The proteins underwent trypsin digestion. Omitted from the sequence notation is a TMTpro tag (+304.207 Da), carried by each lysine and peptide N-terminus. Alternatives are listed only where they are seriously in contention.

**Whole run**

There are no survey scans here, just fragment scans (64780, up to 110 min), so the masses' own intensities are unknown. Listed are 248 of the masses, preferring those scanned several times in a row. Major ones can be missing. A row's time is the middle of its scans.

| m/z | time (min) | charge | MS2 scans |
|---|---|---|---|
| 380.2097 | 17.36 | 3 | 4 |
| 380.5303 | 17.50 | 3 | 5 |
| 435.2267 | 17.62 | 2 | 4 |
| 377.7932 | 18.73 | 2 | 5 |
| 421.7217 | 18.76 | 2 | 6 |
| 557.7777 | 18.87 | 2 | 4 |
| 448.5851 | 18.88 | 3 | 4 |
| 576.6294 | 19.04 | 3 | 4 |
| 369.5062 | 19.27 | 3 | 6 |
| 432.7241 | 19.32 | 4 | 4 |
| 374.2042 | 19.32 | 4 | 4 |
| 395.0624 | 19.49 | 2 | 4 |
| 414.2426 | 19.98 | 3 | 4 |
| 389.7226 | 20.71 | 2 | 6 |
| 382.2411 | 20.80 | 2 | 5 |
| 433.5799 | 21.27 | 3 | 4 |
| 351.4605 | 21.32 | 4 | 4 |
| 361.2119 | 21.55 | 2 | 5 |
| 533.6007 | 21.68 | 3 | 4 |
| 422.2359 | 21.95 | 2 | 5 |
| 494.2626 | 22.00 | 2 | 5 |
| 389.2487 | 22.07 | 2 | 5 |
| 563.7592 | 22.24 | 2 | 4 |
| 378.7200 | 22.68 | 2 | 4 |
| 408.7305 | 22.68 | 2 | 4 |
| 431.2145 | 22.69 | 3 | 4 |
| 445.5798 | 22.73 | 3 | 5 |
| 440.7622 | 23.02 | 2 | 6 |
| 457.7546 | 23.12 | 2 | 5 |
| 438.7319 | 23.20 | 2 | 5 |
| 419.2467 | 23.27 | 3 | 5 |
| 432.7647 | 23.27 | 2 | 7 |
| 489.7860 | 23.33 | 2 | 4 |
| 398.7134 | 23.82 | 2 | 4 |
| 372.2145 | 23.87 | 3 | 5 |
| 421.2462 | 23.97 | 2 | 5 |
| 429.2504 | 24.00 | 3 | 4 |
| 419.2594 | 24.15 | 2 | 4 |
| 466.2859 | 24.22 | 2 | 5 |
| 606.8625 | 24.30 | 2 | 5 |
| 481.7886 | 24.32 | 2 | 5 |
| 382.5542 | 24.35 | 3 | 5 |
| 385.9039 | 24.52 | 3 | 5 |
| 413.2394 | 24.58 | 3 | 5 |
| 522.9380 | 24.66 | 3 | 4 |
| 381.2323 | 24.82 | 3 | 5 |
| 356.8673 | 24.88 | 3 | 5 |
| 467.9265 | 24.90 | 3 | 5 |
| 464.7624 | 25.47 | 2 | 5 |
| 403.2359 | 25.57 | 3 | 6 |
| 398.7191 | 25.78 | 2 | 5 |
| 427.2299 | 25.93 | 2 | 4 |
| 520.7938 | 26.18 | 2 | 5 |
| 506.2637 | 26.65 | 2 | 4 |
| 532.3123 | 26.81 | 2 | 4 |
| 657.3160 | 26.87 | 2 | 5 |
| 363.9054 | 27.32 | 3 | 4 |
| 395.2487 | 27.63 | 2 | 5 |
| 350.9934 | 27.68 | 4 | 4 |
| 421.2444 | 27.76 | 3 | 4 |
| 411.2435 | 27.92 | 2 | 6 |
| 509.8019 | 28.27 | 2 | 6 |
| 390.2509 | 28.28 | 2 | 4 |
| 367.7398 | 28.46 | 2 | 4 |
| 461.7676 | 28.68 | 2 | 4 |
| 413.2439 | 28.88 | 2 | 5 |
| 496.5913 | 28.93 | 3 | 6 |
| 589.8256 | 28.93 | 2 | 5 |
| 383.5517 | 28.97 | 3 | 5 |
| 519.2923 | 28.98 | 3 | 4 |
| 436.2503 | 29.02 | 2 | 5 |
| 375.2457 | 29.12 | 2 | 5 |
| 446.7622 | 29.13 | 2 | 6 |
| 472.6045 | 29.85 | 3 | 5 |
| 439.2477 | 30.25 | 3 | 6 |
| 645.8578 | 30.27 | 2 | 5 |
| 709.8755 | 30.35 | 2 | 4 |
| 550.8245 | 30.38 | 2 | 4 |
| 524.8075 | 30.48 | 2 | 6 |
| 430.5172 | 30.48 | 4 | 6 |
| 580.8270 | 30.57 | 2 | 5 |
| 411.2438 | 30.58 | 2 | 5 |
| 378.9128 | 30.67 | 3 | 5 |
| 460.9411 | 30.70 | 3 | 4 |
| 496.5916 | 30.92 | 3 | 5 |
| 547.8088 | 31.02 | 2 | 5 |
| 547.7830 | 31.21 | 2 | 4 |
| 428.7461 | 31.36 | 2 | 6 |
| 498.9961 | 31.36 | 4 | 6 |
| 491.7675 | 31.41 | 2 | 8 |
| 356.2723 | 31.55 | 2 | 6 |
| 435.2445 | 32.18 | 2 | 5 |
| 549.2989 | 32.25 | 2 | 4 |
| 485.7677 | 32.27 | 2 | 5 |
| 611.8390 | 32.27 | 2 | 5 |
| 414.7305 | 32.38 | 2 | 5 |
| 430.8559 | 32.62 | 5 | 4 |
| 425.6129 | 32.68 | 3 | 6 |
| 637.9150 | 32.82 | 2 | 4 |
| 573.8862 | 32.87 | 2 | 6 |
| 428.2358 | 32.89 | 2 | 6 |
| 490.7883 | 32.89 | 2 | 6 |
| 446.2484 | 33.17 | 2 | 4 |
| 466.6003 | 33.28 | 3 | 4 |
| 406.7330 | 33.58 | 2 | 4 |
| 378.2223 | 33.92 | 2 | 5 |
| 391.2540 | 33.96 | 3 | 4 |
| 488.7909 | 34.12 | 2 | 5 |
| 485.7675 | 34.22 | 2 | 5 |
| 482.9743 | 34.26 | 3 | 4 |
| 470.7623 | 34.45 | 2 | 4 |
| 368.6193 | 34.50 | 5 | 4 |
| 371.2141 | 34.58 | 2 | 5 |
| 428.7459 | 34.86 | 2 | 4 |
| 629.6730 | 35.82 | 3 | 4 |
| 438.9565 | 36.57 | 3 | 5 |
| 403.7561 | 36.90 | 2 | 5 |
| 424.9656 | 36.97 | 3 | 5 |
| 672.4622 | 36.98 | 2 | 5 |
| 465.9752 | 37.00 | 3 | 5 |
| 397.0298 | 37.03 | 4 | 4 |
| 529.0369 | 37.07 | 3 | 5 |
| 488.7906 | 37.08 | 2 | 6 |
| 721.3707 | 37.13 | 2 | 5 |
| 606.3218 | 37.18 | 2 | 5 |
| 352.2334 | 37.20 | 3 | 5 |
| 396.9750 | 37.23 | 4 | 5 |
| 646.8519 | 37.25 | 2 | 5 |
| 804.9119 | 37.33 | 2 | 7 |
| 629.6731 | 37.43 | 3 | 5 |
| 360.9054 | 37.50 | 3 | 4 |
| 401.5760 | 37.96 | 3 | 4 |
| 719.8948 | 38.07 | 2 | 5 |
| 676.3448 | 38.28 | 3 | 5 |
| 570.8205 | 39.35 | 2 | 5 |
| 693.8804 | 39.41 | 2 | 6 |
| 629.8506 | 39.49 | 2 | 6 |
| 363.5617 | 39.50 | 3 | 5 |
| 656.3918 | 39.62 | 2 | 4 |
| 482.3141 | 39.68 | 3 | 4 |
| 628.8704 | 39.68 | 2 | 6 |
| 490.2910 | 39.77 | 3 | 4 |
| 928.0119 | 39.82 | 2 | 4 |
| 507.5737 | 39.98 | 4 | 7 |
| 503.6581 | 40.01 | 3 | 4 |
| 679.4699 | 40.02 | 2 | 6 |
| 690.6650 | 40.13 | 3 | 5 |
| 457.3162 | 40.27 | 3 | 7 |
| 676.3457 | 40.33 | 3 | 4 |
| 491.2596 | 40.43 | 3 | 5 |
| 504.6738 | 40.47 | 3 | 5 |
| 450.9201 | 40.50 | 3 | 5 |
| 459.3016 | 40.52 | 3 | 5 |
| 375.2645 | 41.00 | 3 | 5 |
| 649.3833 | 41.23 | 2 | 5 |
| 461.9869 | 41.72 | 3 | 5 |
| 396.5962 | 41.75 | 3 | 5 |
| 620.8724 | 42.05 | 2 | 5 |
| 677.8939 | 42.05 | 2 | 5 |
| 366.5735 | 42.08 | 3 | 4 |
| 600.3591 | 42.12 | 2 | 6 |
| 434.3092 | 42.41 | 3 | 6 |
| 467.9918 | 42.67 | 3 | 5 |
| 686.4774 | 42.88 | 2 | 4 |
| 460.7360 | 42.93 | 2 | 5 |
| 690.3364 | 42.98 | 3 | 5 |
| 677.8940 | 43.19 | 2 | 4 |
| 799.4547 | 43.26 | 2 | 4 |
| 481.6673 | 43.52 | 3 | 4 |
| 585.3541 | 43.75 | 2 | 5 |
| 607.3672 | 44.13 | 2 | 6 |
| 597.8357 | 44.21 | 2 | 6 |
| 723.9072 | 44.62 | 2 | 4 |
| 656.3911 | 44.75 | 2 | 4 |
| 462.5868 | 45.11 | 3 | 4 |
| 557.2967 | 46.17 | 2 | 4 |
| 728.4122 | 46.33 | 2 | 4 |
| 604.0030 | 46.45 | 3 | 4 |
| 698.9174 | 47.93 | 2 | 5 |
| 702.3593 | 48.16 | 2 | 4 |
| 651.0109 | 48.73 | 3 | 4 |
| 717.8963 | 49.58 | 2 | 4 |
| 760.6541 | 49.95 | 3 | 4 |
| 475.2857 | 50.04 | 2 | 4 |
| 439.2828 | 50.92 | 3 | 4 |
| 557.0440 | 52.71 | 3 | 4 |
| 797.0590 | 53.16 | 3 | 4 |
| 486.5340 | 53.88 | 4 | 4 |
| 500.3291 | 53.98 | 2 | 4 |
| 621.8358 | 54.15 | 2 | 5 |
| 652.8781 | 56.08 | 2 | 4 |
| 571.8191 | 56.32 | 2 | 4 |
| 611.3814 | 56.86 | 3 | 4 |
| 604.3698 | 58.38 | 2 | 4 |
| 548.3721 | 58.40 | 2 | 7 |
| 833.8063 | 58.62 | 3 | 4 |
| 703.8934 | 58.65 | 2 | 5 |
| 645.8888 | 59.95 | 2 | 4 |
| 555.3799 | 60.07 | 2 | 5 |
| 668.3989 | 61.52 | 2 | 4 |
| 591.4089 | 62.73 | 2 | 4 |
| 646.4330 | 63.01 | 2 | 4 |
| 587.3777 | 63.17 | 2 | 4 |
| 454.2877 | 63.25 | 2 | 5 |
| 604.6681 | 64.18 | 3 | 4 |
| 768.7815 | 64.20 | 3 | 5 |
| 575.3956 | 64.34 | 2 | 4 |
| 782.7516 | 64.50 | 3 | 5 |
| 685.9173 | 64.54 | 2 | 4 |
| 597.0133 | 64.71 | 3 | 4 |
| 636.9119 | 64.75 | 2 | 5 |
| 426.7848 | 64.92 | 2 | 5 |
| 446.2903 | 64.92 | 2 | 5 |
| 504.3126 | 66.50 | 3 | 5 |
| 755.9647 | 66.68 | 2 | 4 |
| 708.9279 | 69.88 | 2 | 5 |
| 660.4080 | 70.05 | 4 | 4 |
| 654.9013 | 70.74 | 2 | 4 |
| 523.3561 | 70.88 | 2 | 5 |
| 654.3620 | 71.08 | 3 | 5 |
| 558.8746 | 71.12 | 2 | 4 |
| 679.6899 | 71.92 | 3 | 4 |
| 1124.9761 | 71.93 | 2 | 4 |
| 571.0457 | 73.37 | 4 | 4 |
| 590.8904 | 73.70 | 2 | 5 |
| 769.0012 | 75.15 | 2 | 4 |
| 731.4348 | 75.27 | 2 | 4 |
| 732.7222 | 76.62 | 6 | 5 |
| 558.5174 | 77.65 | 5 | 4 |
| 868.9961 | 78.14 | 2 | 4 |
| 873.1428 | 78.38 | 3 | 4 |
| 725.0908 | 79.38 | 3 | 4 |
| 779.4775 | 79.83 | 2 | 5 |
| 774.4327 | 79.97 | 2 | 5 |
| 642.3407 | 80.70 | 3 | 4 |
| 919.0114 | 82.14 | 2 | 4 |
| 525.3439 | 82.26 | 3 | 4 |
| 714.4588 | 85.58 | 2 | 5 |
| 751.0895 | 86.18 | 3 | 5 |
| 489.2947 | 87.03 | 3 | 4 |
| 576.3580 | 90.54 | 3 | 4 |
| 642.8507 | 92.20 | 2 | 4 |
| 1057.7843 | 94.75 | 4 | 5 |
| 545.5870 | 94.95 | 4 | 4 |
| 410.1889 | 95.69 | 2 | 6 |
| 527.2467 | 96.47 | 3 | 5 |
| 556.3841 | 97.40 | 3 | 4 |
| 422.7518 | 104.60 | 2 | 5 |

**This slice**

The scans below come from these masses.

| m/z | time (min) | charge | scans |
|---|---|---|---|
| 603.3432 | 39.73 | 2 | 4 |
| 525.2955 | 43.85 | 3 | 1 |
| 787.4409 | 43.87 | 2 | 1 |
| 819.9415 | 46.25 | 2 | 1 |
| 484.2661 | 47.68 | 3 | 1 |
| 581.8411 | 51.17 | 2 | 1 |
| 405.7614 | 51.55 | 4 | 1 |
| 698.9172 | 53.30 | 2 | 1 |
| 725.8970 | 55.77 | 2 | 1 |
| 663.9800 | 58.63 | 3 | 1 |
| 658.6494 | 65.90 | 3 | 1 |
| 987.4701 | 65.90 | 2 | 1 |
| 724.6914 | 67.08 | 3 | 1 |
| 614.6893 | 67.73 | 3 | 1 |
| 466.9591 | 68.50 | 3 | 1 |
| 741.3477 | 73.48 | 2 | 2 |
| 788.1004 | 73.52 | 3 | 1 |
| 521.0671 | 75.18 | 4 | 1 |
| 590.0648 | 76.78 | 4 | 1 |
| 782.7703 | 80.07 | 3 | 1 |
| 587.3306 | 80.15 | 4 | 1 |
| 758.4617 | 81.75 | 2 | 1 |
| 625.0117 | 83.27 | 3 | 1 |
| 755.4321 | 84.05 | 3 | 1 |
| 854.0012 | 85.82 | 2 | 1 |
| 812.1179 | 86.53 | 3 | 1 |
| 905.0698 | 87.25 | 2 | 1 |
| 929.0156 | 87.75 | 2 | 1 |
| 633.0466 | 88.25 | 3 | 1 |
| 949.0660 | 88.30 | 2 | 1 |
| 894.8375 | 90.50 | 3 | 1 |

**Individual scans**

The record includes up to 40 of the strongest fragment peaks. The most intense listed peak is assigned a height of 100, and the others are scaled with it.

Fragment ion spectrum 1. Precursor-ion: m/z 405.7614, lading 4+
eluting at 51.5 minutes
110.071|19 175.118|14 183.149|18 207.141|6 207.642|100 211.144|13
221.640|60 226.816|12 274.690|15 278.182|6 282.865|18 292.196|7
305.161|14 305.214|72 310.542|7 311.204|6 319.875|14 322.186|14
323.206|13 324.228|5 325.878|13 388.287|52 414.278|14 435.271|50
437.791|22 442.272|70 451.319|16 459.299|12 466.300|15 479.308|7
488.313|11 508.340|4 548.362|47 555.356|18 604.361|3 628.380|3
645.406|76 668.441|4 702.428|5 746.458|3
Peptide: HKTPIIFR [0.99]
What each peak is:
645.406: y5
305.214: whole tag
442.272: b1
221.640: b1^2
435.271: y3
437.791: b2^2
110.071: imm H
183.149: int PI-CO
305.161: y2-NH3
322.186: y2
414.278: a1
175.118: y1
323.206: y5^2
211.144: int PI
325.878: b3^3
488.313: b3^2
479.308: b3-H2O^2
292.196: b2^3
324.228: int PII
628.380: y5-NH3
746.458: y6

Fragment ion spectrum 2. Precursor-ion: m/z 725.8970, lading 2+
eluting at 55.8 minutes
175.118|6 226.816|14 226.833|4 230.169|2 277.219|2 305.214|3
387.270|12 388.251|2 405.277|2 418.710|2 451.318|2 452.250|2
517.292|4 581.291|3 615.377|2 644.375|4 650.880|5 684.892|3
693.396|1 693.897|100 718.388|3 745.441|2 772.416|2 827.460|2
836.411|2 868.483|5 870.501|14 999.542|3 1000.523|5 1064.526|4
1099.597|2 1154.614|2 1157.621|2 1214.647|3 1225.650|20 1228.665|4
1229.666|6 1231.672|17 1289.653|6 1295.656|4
Peptide: M[Oxidation]EPGTIDVIR [0.99]
What each peak is:
693.897: parent-CH4SO^2
870.501: y8
387.270: y3
175.118: y1
1000.523: b7-CH4SO
517.292: b2-CH4SO
1064.526: b7
581.291: b2
999.542: y9
305.214: whole tag
1099.597: b8-CH4SO
772.416: b5-CH4SO
452.250: b1
836.411: b5
615.377: y5

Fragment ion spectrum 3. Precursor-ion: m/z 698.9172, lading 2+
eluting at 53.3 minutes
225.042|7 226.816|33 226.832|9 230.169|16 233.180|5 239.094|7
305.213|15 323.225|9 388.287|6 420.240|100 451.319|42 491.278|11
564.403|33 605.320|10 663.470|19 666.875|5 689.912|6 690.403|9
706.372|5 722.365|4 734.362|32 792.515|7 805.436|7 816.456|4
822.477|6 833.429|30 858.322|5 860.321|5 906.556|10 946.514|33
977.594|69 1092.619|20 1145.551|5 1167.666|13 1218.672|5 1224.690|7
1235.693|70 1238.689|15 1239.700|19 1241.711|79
Peptide: N[Deamidated]ANEVLK [0.99]
What each peak is:
420.240: b1
977.594: y6
451.319: y1
946.514: b6
564.403: y2
734.362: b4
833.429: b5
663.470: y3
305.213: whole tag
491.278: b2
906.556: y5
605.320: b3
690.403: parent-NH3^2
792.515: y4
805.436: a5
689.912: parent-H2O^2
706.372: a4

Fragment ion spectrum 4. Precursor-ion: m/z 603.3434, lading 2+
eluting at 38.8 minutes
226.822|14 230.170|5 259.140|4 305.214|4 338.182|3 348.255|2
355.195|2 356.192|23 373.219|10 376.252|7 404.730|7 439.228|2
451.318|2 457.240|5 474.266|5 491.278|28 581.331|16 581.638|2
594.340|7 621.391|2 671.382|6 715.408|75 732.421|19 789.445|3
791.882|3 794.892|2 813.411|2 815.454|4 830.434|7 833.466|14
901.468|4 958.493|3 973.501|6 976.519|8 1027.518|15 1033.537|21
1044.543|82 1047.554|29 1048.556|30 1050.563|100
Peptide: ADLQTPTR [0.95]
What each peak is:
715.408: y6
491.278: b2
356.192: y3-NH3
732.421: b4
833.466: b5
373.219: y3
830.434: y7
594.340: parent-H2O^2
376.252: b1
457.240: y4-NH3
474.266: y4
259.140: y2-NH3
815.454: b5-H2O
305.214: whole tag
348.255: a1
813.411: y7-NH3

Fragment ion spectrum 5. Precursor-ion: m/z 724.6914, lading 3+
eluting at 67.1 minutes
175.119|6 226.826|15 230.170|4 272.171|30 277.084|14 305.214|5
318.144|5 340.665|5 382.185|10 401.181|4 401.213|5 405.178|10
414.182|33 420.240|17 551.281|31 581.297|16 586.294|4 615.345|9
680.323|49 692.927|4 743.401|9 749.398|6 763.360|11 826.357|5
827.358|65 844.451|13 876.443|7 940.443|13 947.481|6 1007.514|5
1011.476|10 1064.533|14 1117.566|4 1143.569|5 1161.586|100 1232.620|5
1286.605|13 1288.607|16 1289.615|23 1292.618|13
Peptide: DMEM[Oxidation]LAPGYTQTLEPR [0.99]
What each peak is:
1161.586: y10
827.358: b4
680.323: b3
551.281: b2
272.171: y2
420.240: b1
581.297: y10^2
277.084: int EM[Oxidation]
1064.533: y9
940.443: b5
844.451: y7
763.360: b4-CH4SO
1011.476: b6
743.401: y6
615.345: y5
876.443: b5-CH4SO
175.119: y1
947.481: b6-CH4SO
1007.514: y8
1143.569: y10-H2O
305.214: whole tag
1232.620: y11
401.213: y3
318.144: int PGY

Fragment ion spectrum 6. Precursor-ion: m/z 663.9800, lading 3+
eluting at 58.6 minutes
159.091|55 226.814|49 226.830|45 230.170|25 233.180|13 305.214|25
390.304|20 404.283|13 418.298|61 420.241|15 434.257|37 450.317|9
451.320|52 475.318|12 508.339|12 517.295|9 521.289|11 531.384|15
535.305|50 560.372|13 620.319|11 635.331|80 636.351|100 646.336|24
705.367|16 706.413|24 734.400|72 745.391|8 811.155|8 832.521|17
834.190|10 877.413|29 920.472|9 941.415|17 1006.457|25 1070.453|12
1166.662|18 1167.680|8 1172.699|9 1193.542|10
Peptide: DTNVWEGDYQM[Oxidation]VGR [0.90]
What each peak is:
635.331: b3
734.400: b4
159.091: imm W
877.413: y8-CH4SO
1006.457: y9-CH4SO
305.214: whole tag
941.415: y8
705.367: y6-CH4SO
420.241: b1
1070.453: y9
521.289: b2
920.472: b5

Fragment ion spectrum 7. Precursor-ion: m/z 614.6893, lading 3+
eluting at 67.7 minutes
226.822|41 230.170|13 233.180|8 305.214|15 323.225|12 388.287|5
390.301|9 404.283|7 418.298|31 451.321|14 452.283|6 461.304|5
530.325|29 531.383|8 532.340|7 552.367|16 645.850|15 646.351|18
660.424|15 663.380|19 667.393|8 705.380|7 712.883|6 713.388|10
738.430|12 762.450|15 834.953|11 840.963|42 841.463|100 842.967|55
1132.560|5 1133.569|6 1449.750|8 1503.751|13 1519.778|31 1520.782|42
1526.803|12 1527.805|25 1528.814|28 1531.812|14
Peptide: LGGMVWRADTK [0.99]
What each peak is:
418.298: b1
663.380: b4
646.351: b9^2 M+1
552.367: y2
762.450: b5
305.214: whole tag
645.850: b9^2
451.321: y1
738.430: y4
713.388: y10^2 M+1
390.301: a1
667.393: y3
532.340: b3
712.883: y10^2

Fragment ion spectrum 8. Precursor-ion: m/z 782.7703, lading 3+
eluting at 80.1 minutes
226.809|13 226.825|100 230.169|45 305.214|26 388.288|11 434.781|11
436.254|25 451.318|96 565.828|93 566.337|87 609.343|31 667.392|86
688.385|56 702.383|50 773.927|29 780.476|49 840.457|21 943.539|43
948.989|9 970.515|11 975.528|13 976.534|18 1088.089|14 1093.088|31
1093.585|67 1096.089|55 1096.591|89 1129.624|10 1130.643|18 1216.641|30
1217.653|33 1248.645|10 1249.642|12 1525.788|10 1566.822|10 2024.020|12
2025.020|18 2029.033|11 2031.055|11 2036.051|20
Peptide: MKFDSWYLTDK [0.99]
What each peak is:
451.318: y1
565.828: b4^2
667.392: y3
702.383: b6^2
780.476: y4
943.539: y5
1217.653: y7 M+1
609.343: b5^2
1216.641: y7
305.214: whole tag
436.254: b1
840.457: b8^2
1130.643: b4
434.781: b2^2
1129.624: y6
1566.822: b7

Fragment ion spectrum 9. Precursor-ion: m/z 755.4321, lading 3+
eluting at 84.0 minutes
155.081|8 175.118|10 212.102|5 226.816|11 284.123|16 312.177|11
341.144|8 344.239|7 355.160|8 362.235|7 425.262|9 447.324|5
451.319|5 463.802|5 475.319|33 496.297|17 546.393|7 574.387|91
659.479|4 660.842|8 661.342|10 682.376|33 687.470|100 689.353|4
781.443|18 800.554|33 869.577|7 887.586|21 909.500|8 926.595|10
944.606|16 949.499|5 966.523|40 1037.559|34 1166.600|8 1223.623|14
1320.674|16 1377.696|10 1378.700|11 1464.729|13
Peptide: GLVLLSGPGEAGQVWALHR [0.99]
What each peak is:
687.470: b4
574.387: b3
966.523: y8
1037.559: y9
682.376: y5
800.554: b5
475.319: b2
887.586: b6
781.443: y6
496.297: y4
1320.674: y12
944.606: b7
284.123: int PGE
1223.623: y11
1464.729: y14
312.177: y2
1378.700: y13 M+1
926.595: b7-H2O
1377.696: y13
175.118: y1
661.342: y12^2 M+1
425.262: y3
660.842: y12^2
909.500: y7
155.081: int GP
341.144: int GPGE
1166.600: y10
355.160: int PGEA
546.393: a3
869.577: b6-H2O
362.235: b1
447.324: a2
949.499: y8-NH3
212.102: int GPG
659.479: a4
689.353: y13^2

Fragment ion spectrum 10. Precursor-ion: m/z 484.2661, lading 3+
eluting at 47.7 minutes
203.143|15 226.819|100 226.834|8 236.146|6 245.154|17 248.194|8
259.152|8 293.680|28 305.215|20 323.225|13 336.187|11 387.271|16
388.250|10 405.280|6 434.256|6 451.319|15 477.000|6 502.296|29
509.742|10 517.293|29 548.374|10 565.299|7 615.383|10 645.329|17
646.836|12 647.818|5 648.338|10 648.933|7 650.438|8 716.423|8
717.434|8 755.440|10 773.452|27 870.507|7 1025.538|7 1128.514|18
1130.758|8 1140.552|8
The same neutral mass as scan 2, at another charge, but 8 min earlier. Shared peaks include that scan's y3, y5 and y8.
Peptide: M[Oxidation]EPGTIDVIR [0.99]
What each peak is:
502.296: y4
517.293: b2-CH4SO
773.452: y7
305.215: whole tag
387.271: y3
615.383: y5
755.440: y7-H2O
716.423: y6
870.507: y8

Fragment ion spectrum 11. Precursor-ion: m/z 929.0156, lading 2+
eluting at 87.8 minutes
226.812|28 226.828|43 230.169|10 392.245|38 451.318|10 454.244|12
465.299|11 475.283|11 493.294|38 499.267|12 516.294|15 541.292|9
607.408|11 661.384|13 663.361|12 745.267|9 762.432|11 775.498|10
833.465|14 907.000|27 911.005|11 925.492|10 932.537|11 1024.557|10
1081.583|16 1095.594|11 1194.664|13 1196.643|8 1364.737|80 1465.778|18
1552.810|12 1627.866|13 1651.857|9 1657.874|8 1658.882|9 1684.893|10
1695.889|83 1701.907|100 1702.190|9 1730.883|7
Peptide: STPATYVGLFPMIR [0.99]
What each peak is:
1364.737: y12
392.245: b1
493.294: b2
1465.778: y13
1081.583: b8
516.294: y4
833.465: y7
1194.664: b9
661.384: b4
499.267: y4-NH3
663.361: y5
762.432: b5
1095.594: y9
475.283: b2-H2O
932.537: y8
465.299: a2
925.492: b6
1024.557: b7
1196.643: y10

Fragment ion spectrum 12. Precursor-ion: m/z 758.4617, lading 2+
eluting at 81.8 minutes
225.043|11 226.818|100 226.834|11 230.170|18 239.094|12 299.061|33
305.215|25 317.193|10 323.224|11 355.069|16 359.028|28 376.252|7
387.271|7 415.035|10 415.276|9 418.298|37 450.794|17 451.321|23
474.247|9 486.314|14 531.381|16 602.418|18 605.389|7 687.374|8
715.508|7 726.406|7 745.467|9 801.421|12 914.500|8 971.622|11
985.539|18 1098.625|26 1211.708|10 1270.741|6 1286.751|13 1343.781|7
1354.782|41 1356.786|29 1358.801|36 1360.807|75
Peptide: LLALNAAVEAAR [0.95]
What each peak is:
418.298: b1
1098.625: y11
305.215: whole tag
985.539: y10
602.418: b3
531.381: b2
801.421: y8
971.622: b7
317.193: y3
914.500: y9
687.374: y7
715.508: b4

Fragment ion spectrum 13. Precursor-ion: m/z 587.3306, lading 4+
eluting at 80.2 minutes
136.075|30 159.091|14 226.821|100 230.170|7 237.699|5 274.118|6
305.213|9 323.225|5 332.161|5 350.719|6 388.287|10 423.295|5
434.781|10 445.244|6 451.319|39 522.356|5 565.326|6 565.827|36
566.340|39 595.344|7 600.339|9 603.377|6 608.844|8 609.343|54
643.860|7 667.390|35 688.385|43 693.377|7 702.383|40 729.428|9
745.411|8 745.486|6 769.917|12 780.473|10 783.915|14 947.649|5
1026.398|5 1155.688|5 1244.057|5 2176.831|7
Same neutral mass as scan 8, in a different charge state and at about the same time. Recurring here: that scan's b2^2, b4^2, b5^2, b6^2, y1, y3 and y4.
Peptide: MKFDSWYLTDK [0.99]
What each peak is:
609.343: b5^2
702.383: b6^2
451.319: y1
566.340: y2
565.827: b4^2
667.390: y3
136.075: imm Y
783.915: b7^2
159.091: imm W
434.781: b2^2
780.473: y4
305.213: whole tag
600.339: b5-H2O^2
693.377: b6-H2O^2
274.118: int SW

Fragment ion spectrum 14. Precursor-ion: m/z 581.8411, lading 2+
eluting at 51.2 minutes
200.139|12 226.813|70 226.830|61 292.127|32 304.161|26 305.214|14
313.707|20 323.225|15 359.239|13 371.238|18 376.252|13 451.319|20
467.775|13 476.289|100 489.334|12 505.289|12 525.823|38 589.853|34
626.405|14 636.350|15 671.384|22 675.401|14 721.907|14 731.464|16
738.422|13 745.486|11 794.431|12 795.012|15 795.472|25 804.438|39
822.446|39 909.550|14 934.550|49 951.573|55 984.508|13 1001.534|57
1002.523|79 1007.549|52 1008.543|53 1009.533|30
Peptide: ALEGELAR [0.50]
What each peak is:
804.438: b5
675.401: b4
305.214: whole tag
359.239: y3
376.252: b1
489.334: b2

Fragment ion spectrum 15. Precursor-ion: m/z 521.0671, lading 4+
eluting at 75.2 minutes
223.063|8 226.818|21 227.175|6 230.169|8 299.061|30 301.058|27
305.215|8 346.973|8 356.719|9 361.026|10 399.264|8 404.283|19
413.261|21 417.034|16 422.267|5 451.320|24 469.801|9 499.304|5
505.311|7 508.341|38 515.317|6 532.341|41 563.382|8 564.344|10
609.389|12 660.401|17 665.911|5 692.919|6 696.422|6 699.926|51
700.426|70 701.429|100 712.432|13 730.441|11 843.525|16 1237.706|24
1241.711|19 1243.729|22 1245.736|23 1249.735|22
Peptide: VQPTIILASASSTGK [0.99]
What each peak is:
532.341: b2
508.341: y2
451.320: y1
404.283: b1
843.525: b5
712.432: b4-H2O
609.389: y3
730.441: b4
305.215: whole tag
696.422: y4
515.317: b2-NH3

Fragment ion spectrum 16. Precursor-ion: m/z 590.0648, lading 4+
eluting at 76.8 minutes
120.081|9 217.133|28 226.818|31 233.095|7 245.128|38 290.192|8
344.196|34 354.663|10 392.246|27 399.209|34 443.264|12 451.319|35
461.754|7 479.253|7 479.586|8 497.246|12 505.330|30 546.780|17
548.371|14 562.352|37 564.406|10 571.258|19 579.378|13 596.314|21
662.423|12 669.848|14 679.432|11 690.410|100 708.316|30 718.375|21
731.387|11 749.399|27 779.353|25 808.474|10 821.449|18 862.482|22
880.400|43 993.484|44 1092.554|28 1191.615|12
Peptide: SLGQMTPFVVLTAHGDHSR [0.99]
What each peak is:
690.410: b4
993.484: y9
880.400: y8
245.128: int PF
562.352: b3
344.196: int PFV
399.209: y3
505.330: b2
708.316: y6
1092.554: y10
217.133: int PF-CO
392.246: b1
779.353: y7
596.314: y11^2
718.375: y13^2
571.258: y5
821.449: b5
546.780: y10^2
669.848: y12^2
1191.615: y11
443.264: int PFVV
497.246: y9^2
354.663: y6^2
120.081: imm F
479.586: y13^3 M+1
233.095: int MT
479.253: y13^3

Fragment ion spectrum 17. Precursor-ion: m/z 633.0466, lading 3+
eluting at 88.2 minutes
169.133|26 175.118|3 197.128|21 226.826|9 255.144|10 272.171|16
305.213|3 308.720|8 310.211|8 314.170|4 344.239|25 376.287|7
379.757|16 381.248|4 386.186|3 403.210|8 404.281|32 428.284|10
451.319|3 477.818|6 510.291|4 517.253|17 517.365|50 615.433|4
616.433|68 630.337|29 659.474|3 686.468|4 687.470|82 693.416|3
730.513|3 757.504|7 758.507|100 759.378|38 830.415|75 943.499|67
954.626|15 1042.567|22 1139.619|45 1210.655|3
Peptide: VIVAAPVIAELNMPR [0.99]
What each peak is:
758.507: b5
687.470: b4
830.415: y7
616.433: b3
943.499: y8
517.365: b2
1139.619: y10
759.378: y6
404.281: b1
630.337: y5
169.133: int PV-CO
1042.567: y9
197.128: int PV
517.253: y4
272.171: y2
954.626: b7
255.144: y2-NH3
310.211: int PVI
403.210: y3
376.287: a1
381.248: int APVI
510.291: int PVIAE
314.170: int IAE
305.213: whole tag
386.186: y3-NH3
730.513: a5
1210.655: y11
175.118: y1
659.474: a4

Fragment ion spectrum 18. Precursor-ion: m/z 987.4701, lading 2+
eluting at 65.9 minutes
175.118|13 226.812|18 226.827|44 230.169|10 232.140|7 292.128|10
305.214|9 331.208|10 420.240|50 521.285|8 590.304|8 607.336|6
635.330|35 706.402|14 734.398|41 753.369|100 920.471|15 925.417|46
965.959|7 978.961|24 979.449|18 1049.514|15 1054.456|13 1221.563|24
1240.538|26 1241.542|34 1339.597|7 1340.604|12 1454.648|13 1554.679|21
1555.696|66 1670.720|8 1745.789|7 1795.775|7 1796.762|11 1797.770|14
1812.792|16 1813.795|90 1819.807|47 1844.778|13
Relative to scan 6, the neutral mass is about 15.99 Da lighter. Recurring here: scan 6's b1, b2, b3, b4 and b5. Shifted by that mass: that scan's y8 to 925.417, y9 to 1054.456.
Peptide: DTNVWEGDYQMVGR [0.99]
What each peak is:
753.369: y6
420.240: b1
925.417: y8
734.398: b4
635.330: b3
1241.542: y10 M+1
1240.538: y10
978.961: parent-NH3^2
1221.563: b8
1554.679: y13
1049.514: b6
920.471: b5
706.402: a4
1054.456: y9
175.118: y1
292.128: int YQ
331.208: y3
305.214: whole tag
521.285: b2
590.304: y5
232.140: y2
1339.597: y11
607.336: a3

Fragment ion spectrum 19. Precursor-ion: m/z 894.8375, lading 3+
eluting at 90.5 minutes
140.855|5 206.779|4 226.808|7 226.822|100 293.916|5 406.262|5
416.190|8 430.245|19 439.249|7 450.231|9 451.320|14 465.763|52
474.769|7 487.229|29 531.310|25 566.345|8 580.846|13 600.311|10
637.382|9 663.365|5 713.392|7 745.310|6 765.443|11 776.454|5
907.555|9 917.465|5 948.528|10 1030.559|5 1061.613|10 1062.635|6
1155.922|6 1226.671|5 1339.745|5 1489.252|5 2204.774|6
Peptide: SGDVLTALVLMQTGNIQADK [0.90]
What each peak is:
451.320: y1
765.443: y4
1061.613: b8
948.528: b7
637.382: y3
566.345: y2
776.454: b5
663.365: b4

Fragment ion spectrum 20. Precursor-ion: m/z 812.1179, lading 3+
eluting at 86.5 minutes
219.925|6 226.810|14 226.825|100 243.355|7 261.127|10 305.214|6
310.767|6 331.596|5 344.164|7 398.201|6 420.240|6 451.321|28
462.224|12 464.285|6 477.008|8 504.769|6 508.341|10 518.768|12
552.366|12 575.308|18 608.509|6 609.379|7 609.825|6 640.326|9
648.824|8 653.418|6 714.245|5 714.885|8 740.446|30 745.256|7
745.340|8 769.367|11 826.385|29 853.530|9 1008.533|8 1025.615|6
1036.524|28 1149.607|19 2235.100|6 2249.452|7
Peptide: DGYEGPILM[Oxidation]LTALSTTK [0.99]
What each peak is:
740.446: y4
826.385: b5
1036.524: b7
451.321: y1
1149.607: b8
552.366: y2
769.367: b4
853.530: y5
640.326: b3
1008.533: a7
1025.615: y7
653.418: y3
420.240: b1
305.214: whole tag

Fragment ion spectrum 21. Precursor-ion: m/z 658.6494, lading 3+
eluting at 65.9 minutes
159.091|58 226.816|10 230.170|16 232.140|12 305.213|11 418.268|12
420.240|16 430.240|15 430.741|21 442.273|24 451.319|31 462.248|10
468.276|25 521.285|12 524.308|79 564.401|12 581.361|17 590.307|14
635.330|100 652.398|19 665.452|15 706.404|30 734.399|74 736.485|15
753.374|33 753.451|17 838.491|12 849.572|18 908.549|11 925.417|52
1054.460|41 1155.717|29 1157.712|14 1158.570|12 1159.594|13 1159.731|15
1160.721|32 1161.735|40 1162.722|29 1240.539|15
Same neutral mass as scan 18, at another charge and at about the same time. Shared peaks include that scan's b3, b4, y2, y5, y6, y8, y9 and y10.
Peptide: DTNVWEGDYQMVGR [0.99]
What each peak is:
635.330: b3
734.399: b4
159.091: imm W
925.417: y8
1054.460: y9
753.374: y6
706.404: a4
420.240: b1
1240.539: y10
590.307: y5
232.140: y2
521.285: b2
305.213: whole tag
462.248: y4

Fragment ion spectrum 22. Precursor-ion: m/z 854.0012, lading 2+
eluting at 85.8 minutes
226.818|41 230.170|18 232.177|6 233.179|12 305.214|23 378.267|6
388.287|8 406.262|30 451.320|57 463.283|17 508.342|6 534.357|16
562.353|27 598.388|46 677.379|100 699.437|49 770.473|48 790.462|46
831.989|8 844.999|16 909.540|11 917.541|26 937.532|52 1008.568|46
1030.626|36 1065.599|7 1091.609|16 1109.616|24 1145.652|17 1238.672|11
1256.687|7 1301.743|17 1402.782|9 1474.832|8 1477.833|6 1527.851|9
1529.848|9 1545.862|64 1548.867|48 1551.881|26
Peptide: TGVDLFATFK [0.99]
What each peak is:
677.379: b4
451.320: y1
937.532: b6
699.437: y3
770.473: y4
598.388: y2
1008.568: b7
790.462: b5
1030.626: y6
406.262: b1
562.353: b3
917.541: y5
1109.616: b8
305.214: whole tag
1145.652: y7
463.283: b2
1301.743: y9
534.357: a3
844.999: parent-H2O^2
1091.609: b8-H2O
1238.672: b9-H2O
909.540: a6
1256.687: b9
378.267: a1

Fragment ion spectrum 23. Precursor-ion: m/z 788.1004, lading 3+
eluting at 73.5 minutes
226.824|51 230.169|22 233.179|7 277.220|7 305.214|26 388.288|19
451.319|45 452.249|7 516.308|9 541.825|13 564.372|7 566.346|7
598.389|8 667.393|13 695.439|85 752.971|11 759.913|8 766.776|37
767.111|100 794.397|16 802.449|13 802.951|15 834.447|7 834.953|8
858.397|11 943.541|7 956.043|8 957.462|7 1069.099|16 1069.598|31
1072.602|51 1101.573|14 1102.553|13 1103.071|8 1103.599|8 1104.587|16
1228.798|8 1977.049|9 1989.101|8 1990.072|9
Relative to scan 13, the neutral mass is about 15.99 Da heavier. The peaks in common include that scan's y1, y2 and y3.
Peptide: M[Oxidation]KFDSWYLTDK [0.90]
What each peak is:
451.319: y1
305.214: whole tag
667.393: y3
516.308: b3^2
452.249: b1
943.541: y5
566.346: y2

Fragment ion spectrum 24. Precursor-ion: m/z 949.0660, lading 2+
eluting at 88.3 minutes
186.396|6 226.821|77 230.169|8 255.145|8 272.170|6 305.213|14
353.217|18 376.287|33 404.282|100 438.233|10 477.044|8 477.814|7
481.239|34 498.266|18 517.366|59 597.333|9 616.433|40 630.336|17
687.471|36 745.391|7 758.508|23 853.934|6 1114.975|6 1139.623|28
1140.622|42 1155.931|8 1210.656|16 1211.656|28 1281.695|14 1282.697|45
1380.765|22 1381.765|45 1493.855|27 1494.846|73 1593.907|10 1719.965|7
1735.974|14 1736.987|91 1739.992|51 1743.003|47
The same neutral mass as scan 17, at another charge and at about the same time. The peaks in common include that scan's b2, b3, b4, b5, y2, y5, y10 and y11.
Peptide: VIVAAPVIAELNMPR [0.99]
What each peak is:
404.282: b1
517.366: b2
616.433: b3
687.471: b4
376.287: a1
1139.623: y10
1493.855: y14
758.508: b5
1380.765: y13
630.336: y5
1210.656: y11
305.213: whole tag
1281.695: y12
255.145: y2-NH3
272.170: y2

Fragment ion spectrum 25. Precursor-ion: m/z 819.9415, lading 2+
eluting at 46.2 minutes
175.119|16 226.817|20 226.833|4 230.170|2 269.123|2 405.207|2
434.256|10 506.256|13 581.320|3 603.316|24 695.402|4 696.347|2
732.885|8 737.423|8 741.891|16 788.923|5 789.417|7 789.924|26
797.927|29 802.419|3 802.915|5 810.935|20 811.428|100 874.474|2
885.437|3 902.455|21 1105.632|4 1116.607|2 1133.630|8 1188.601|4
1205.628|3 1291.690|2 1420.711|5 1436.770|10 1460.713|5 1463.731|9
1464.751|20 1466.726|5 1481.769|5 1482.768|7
Peptide: EFRPGIETTER [0.99]
What each peak is:
811.428: parent-NH3^2
603.316: y10^2
902.455: y8
810.935: parent-H2O^2
1464.751: b10
175.119: y1
506.256: y4
434.256: b1
1436.770: a10
732.885: b10^2
1133.630: b7
737.423: b3
1105.632: a7
1188.601: y10-NH3
581.320: b2
885.437: y8-NH3
1205.628: y10
405.207: y3
874.474: b5-NH3
1116.607: b7-NH3

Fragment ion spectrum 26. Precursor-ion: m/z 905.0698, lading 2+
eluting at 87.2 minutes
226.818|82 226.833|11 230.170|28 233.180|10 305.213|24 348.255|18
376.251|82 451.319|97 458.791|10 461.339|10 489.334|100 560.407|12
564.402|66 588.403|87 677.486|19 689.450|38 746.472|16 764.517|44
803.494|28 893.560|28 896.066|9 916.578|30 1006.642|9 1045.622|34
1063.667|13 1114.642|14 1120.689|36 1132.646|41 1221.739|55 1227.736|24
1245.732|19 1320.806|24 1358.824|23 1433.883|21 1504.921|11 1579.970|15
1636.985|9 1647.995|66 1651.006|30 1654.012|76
Peptide: ALVTGGLESILK [0.80]; or ALVTGGLESLLK [0.15]
These differ only by I and L, which have the same mass.
What each peak is, taking the likeliest candidate:
489.334: b2
451.319: y1
588.403: b3
376.251: b1
564.402: y2
1221.739: y9
764.517: y4
1132.646: b9
689.450: b4
1120.689: y8
1045.622: b8
916.578: b7
893.560: y5
803.494: b6
1227.736: b10-H2O
1320.806: y10
305.213: whole tag
1358.824: b11
1433.883: y11
1245.732: b10
677.486: y3
348.255: a1
746.472: b5
1114.642: b9-H2O
1063.667: y7
560.407: a3
461.339: a2
896.066: parent-H2O^2
1006.642: y6

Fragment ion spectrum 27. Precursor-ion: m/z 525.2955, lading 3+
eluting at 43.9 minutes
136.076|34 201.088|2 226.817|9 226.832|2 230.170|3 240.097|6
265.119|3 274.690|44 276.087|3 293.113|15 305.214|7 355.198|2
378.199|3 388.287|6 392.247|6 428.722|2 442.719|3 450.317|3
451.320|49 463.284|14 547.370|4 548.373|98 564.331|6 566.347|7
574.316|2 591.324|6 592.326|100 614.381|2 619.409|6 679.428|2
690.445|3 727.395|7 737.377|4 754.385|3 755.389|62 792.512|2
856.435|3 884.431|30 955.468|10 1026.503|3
Peptide: SAEYEAAPK [0.99]
What each peak is:
592.326: b3
548.373: y2
755.389: b4
451.320: y1
274.690: y2^2
136.076: imm Y
884.431: b5
293.113: int EY
463.284: b2
955.468: b6
305.214: whole tag
727.395: a4
392.247: b1
564.331: a3
619.409: y3
737.377: b4-H2O
856.435: a5
265.119: int EY-CO
690.445: y4
1026.503: b7
201.088: int AE
574.316: b3-H2O

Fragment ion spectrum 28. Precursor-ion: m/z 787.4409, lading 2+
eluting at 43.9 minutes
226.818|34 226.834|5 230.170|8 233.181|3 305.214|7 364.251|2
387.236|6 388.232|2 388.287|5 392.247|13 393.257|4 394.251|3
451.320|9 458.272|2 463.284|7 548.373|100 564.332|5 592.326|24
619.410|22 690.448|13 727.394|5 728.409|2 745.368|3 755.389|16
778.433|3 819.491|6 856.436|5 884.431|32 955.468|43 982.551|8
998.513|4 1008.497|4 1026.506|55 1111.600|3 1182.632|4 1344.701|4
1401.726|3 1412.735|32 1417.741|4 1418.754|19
Same neutral mass as scan 27, at another charge and at about the same time. Recurring here: that scan's b4, b5, b6, b7, y1, y2, y3 and y4.
Peptide: SAEYEAAPK [0.99]
What each peak is:
548.373: y2
1026.506: b7
955.468: b6
884.431: b5
592.326: b3
619.410: y3
755.389: b4
690.448: y4
392.247: b1
451.320: y1
982.551: y6
305.214: whole tag
463.284: b2
819.491: y5
564.332: a3
727.394: a4
856.436: a5
998.513: a7
1008.497: b7-H2O
1182.632: y8
1111.600: y7
778.433: parent-H2O^2
364.251: a1

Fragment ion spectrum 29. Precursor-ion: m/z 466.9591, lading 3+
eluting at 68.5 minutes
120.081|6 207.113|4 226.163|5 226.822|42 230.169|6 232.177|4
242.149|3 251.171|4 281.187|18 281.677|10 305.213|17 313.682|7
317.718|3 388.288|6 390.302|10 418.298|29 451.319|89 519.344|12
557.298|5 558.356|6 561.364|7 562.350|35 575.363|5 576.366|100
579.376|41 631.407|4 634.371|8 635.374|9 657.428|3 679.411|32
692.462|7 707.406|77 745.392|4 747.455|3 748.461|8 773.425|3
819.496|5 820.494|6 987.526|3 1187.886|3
Peptide: ITGMLQK [0.99]
What each peak is:
576.366: b3
451.319: y1
707.406: b4
579.376: y2
562.350: y2-NH3
679.411: a4
418.298: b1
305.213: whole tag
519.344: b2
390.302: a1
281.677: y2-NH3^2
692.462: y3
561.364: y2-H2O
558.356: b3-H2O
820.494: b5
226.163: y1^2
242.149: int LQ

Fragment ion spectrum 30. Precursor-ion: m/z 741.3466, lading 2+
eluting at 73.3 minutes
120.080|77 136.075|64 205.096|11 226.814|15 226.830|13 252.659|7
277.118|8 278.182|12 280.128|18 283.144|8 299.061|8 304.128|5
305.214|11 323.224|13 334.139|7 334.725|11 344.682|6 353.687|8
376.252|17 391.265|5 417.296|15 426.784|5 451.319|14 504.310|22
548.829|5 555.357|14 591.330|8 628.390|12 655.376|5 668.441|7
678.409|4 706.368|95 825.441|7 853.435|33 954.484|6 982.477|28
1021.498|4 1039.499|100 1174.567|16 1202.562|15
Peptide: AQSDFEGYFGG [0.99]
What each peak is:
1039.499: b7
706.368: b4
120.080: imm F
136.075: imm Y
853.435: b5
982.477: b6
504.310: b2
280.128: y3
376.252: b1
1174.567: a8
1202.562: b8
205.096: int FG
305.214: whole tag
277.118: int FE
825.441: a5
334.139: int FEG
954.484: a6
1021.498: b7-H2O

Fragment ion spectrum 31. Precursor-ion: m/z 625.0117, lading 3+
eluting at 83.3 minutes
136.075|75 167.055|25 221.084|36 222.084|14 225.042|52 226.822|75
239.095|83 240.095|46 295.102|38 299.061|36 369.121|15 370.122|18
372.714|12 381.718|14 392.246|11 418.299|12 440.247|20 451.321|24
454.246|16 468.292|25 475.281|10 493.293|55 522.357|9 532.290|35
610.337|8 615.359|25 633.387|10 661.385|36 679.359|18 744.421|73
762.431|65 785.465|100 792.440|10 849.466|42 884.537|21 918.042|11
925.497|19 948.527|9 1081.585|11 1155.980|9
Against scan 11, the neutral mass is about 16.00 Da heavier. The peaks in common include scan 11's b1, b2, b4, b5, b6 and b8. Moved by the same mass: scan 11's y4 to 532.290, y5 to 679.359, y7 to 849.466, y8 to 948.527.
Peptide: STPATYVGLFPM[Oxidation]IR [0.99]
What each peak is:
785.465: y7-CH4SO
136.075: imm Y
744.421: b5-H2O
762.431: b5
493.293: b2
849.466: y7
661.385: b4
532.290: y4
615.359: y5-CH4SO
468.292: y4-CH4SO
884.537: y8-CH4SO
925.497: b6
679.359: y5
392.246: b1
1081.585: b8
475.281: b2-H2O
792.440: y6
633.387: a4
948.527: y8

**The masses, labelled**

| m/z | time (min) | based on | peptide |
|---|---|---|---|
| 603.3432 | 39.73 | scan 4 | ADLQTPTR |
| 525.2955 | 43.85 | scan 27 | SAEYEAAPK |
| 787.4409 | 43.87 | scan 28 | SAEYEAAPK |
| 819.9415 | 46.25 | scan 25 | EFRPGIETTER |
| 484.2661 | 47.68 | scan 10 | M[Oxidation]EPGTIDVIR |
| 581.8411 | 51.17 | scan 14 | ALEGELAR (only a guess) |
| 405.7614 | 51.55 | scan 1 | HKTPIIFR |
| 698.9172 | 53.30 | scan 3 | N[Deamidated]ANEVLK |
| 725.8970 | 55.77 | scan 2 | M[Oxidation]EPGTIDVIR |
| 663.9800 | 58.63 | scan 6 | DTNVWEGDYQM[Oxidation]VGR |
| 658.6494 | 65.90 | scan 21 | DTNVWEGDYQMVGR |
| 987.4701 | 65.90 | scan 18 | DTNVWEGDYQMVGR |
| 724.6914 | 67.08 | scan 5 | DMEM[Oxidation]LAPGYTQTLEPR |
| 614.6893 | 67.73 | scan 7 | LGGMVWRADTK |
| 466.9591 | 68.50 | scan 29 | ITGMLQK |
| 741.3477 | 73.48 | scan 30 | AQSDFEGYFGG |
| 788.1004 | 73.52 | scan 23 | M[Oxidation]KFDSWYLTDK |
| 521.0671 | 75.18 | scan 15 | VQPTIILASASSTGK |
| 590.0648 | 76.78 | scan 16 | SLGQMTPFVVLTAHGDHSR |
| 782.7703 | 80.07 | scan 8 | MKFDSWYLTDK |
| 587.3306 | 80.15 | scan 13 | MKFDSWYLTDK |
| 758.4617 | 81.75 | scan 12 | LLALNAAVEAAR |
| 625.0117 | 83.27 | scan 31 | STPATYVGLFPM[Oxidation]IR |
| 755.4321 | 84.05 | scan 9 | GLVLLSGPGEAGQVWALHR |
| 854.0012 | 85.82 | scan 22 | TGVDLFATFK |
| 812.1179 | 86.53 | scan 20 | DGYEGPILM[Oxidation]LTALSTTK |
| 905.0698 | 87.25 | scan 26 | ALVTGGLESILK (I or L uncertain) |
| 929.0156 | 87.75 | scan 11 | STPATYVGLFPMIR |
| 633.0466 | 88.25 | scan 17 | VIVAAPVIAELNMPR |
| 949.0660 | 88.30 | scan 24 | VIVAAPVIAELNMPR |
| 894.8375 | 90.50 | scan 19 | SGDVLTALVLMQTGNIQADK |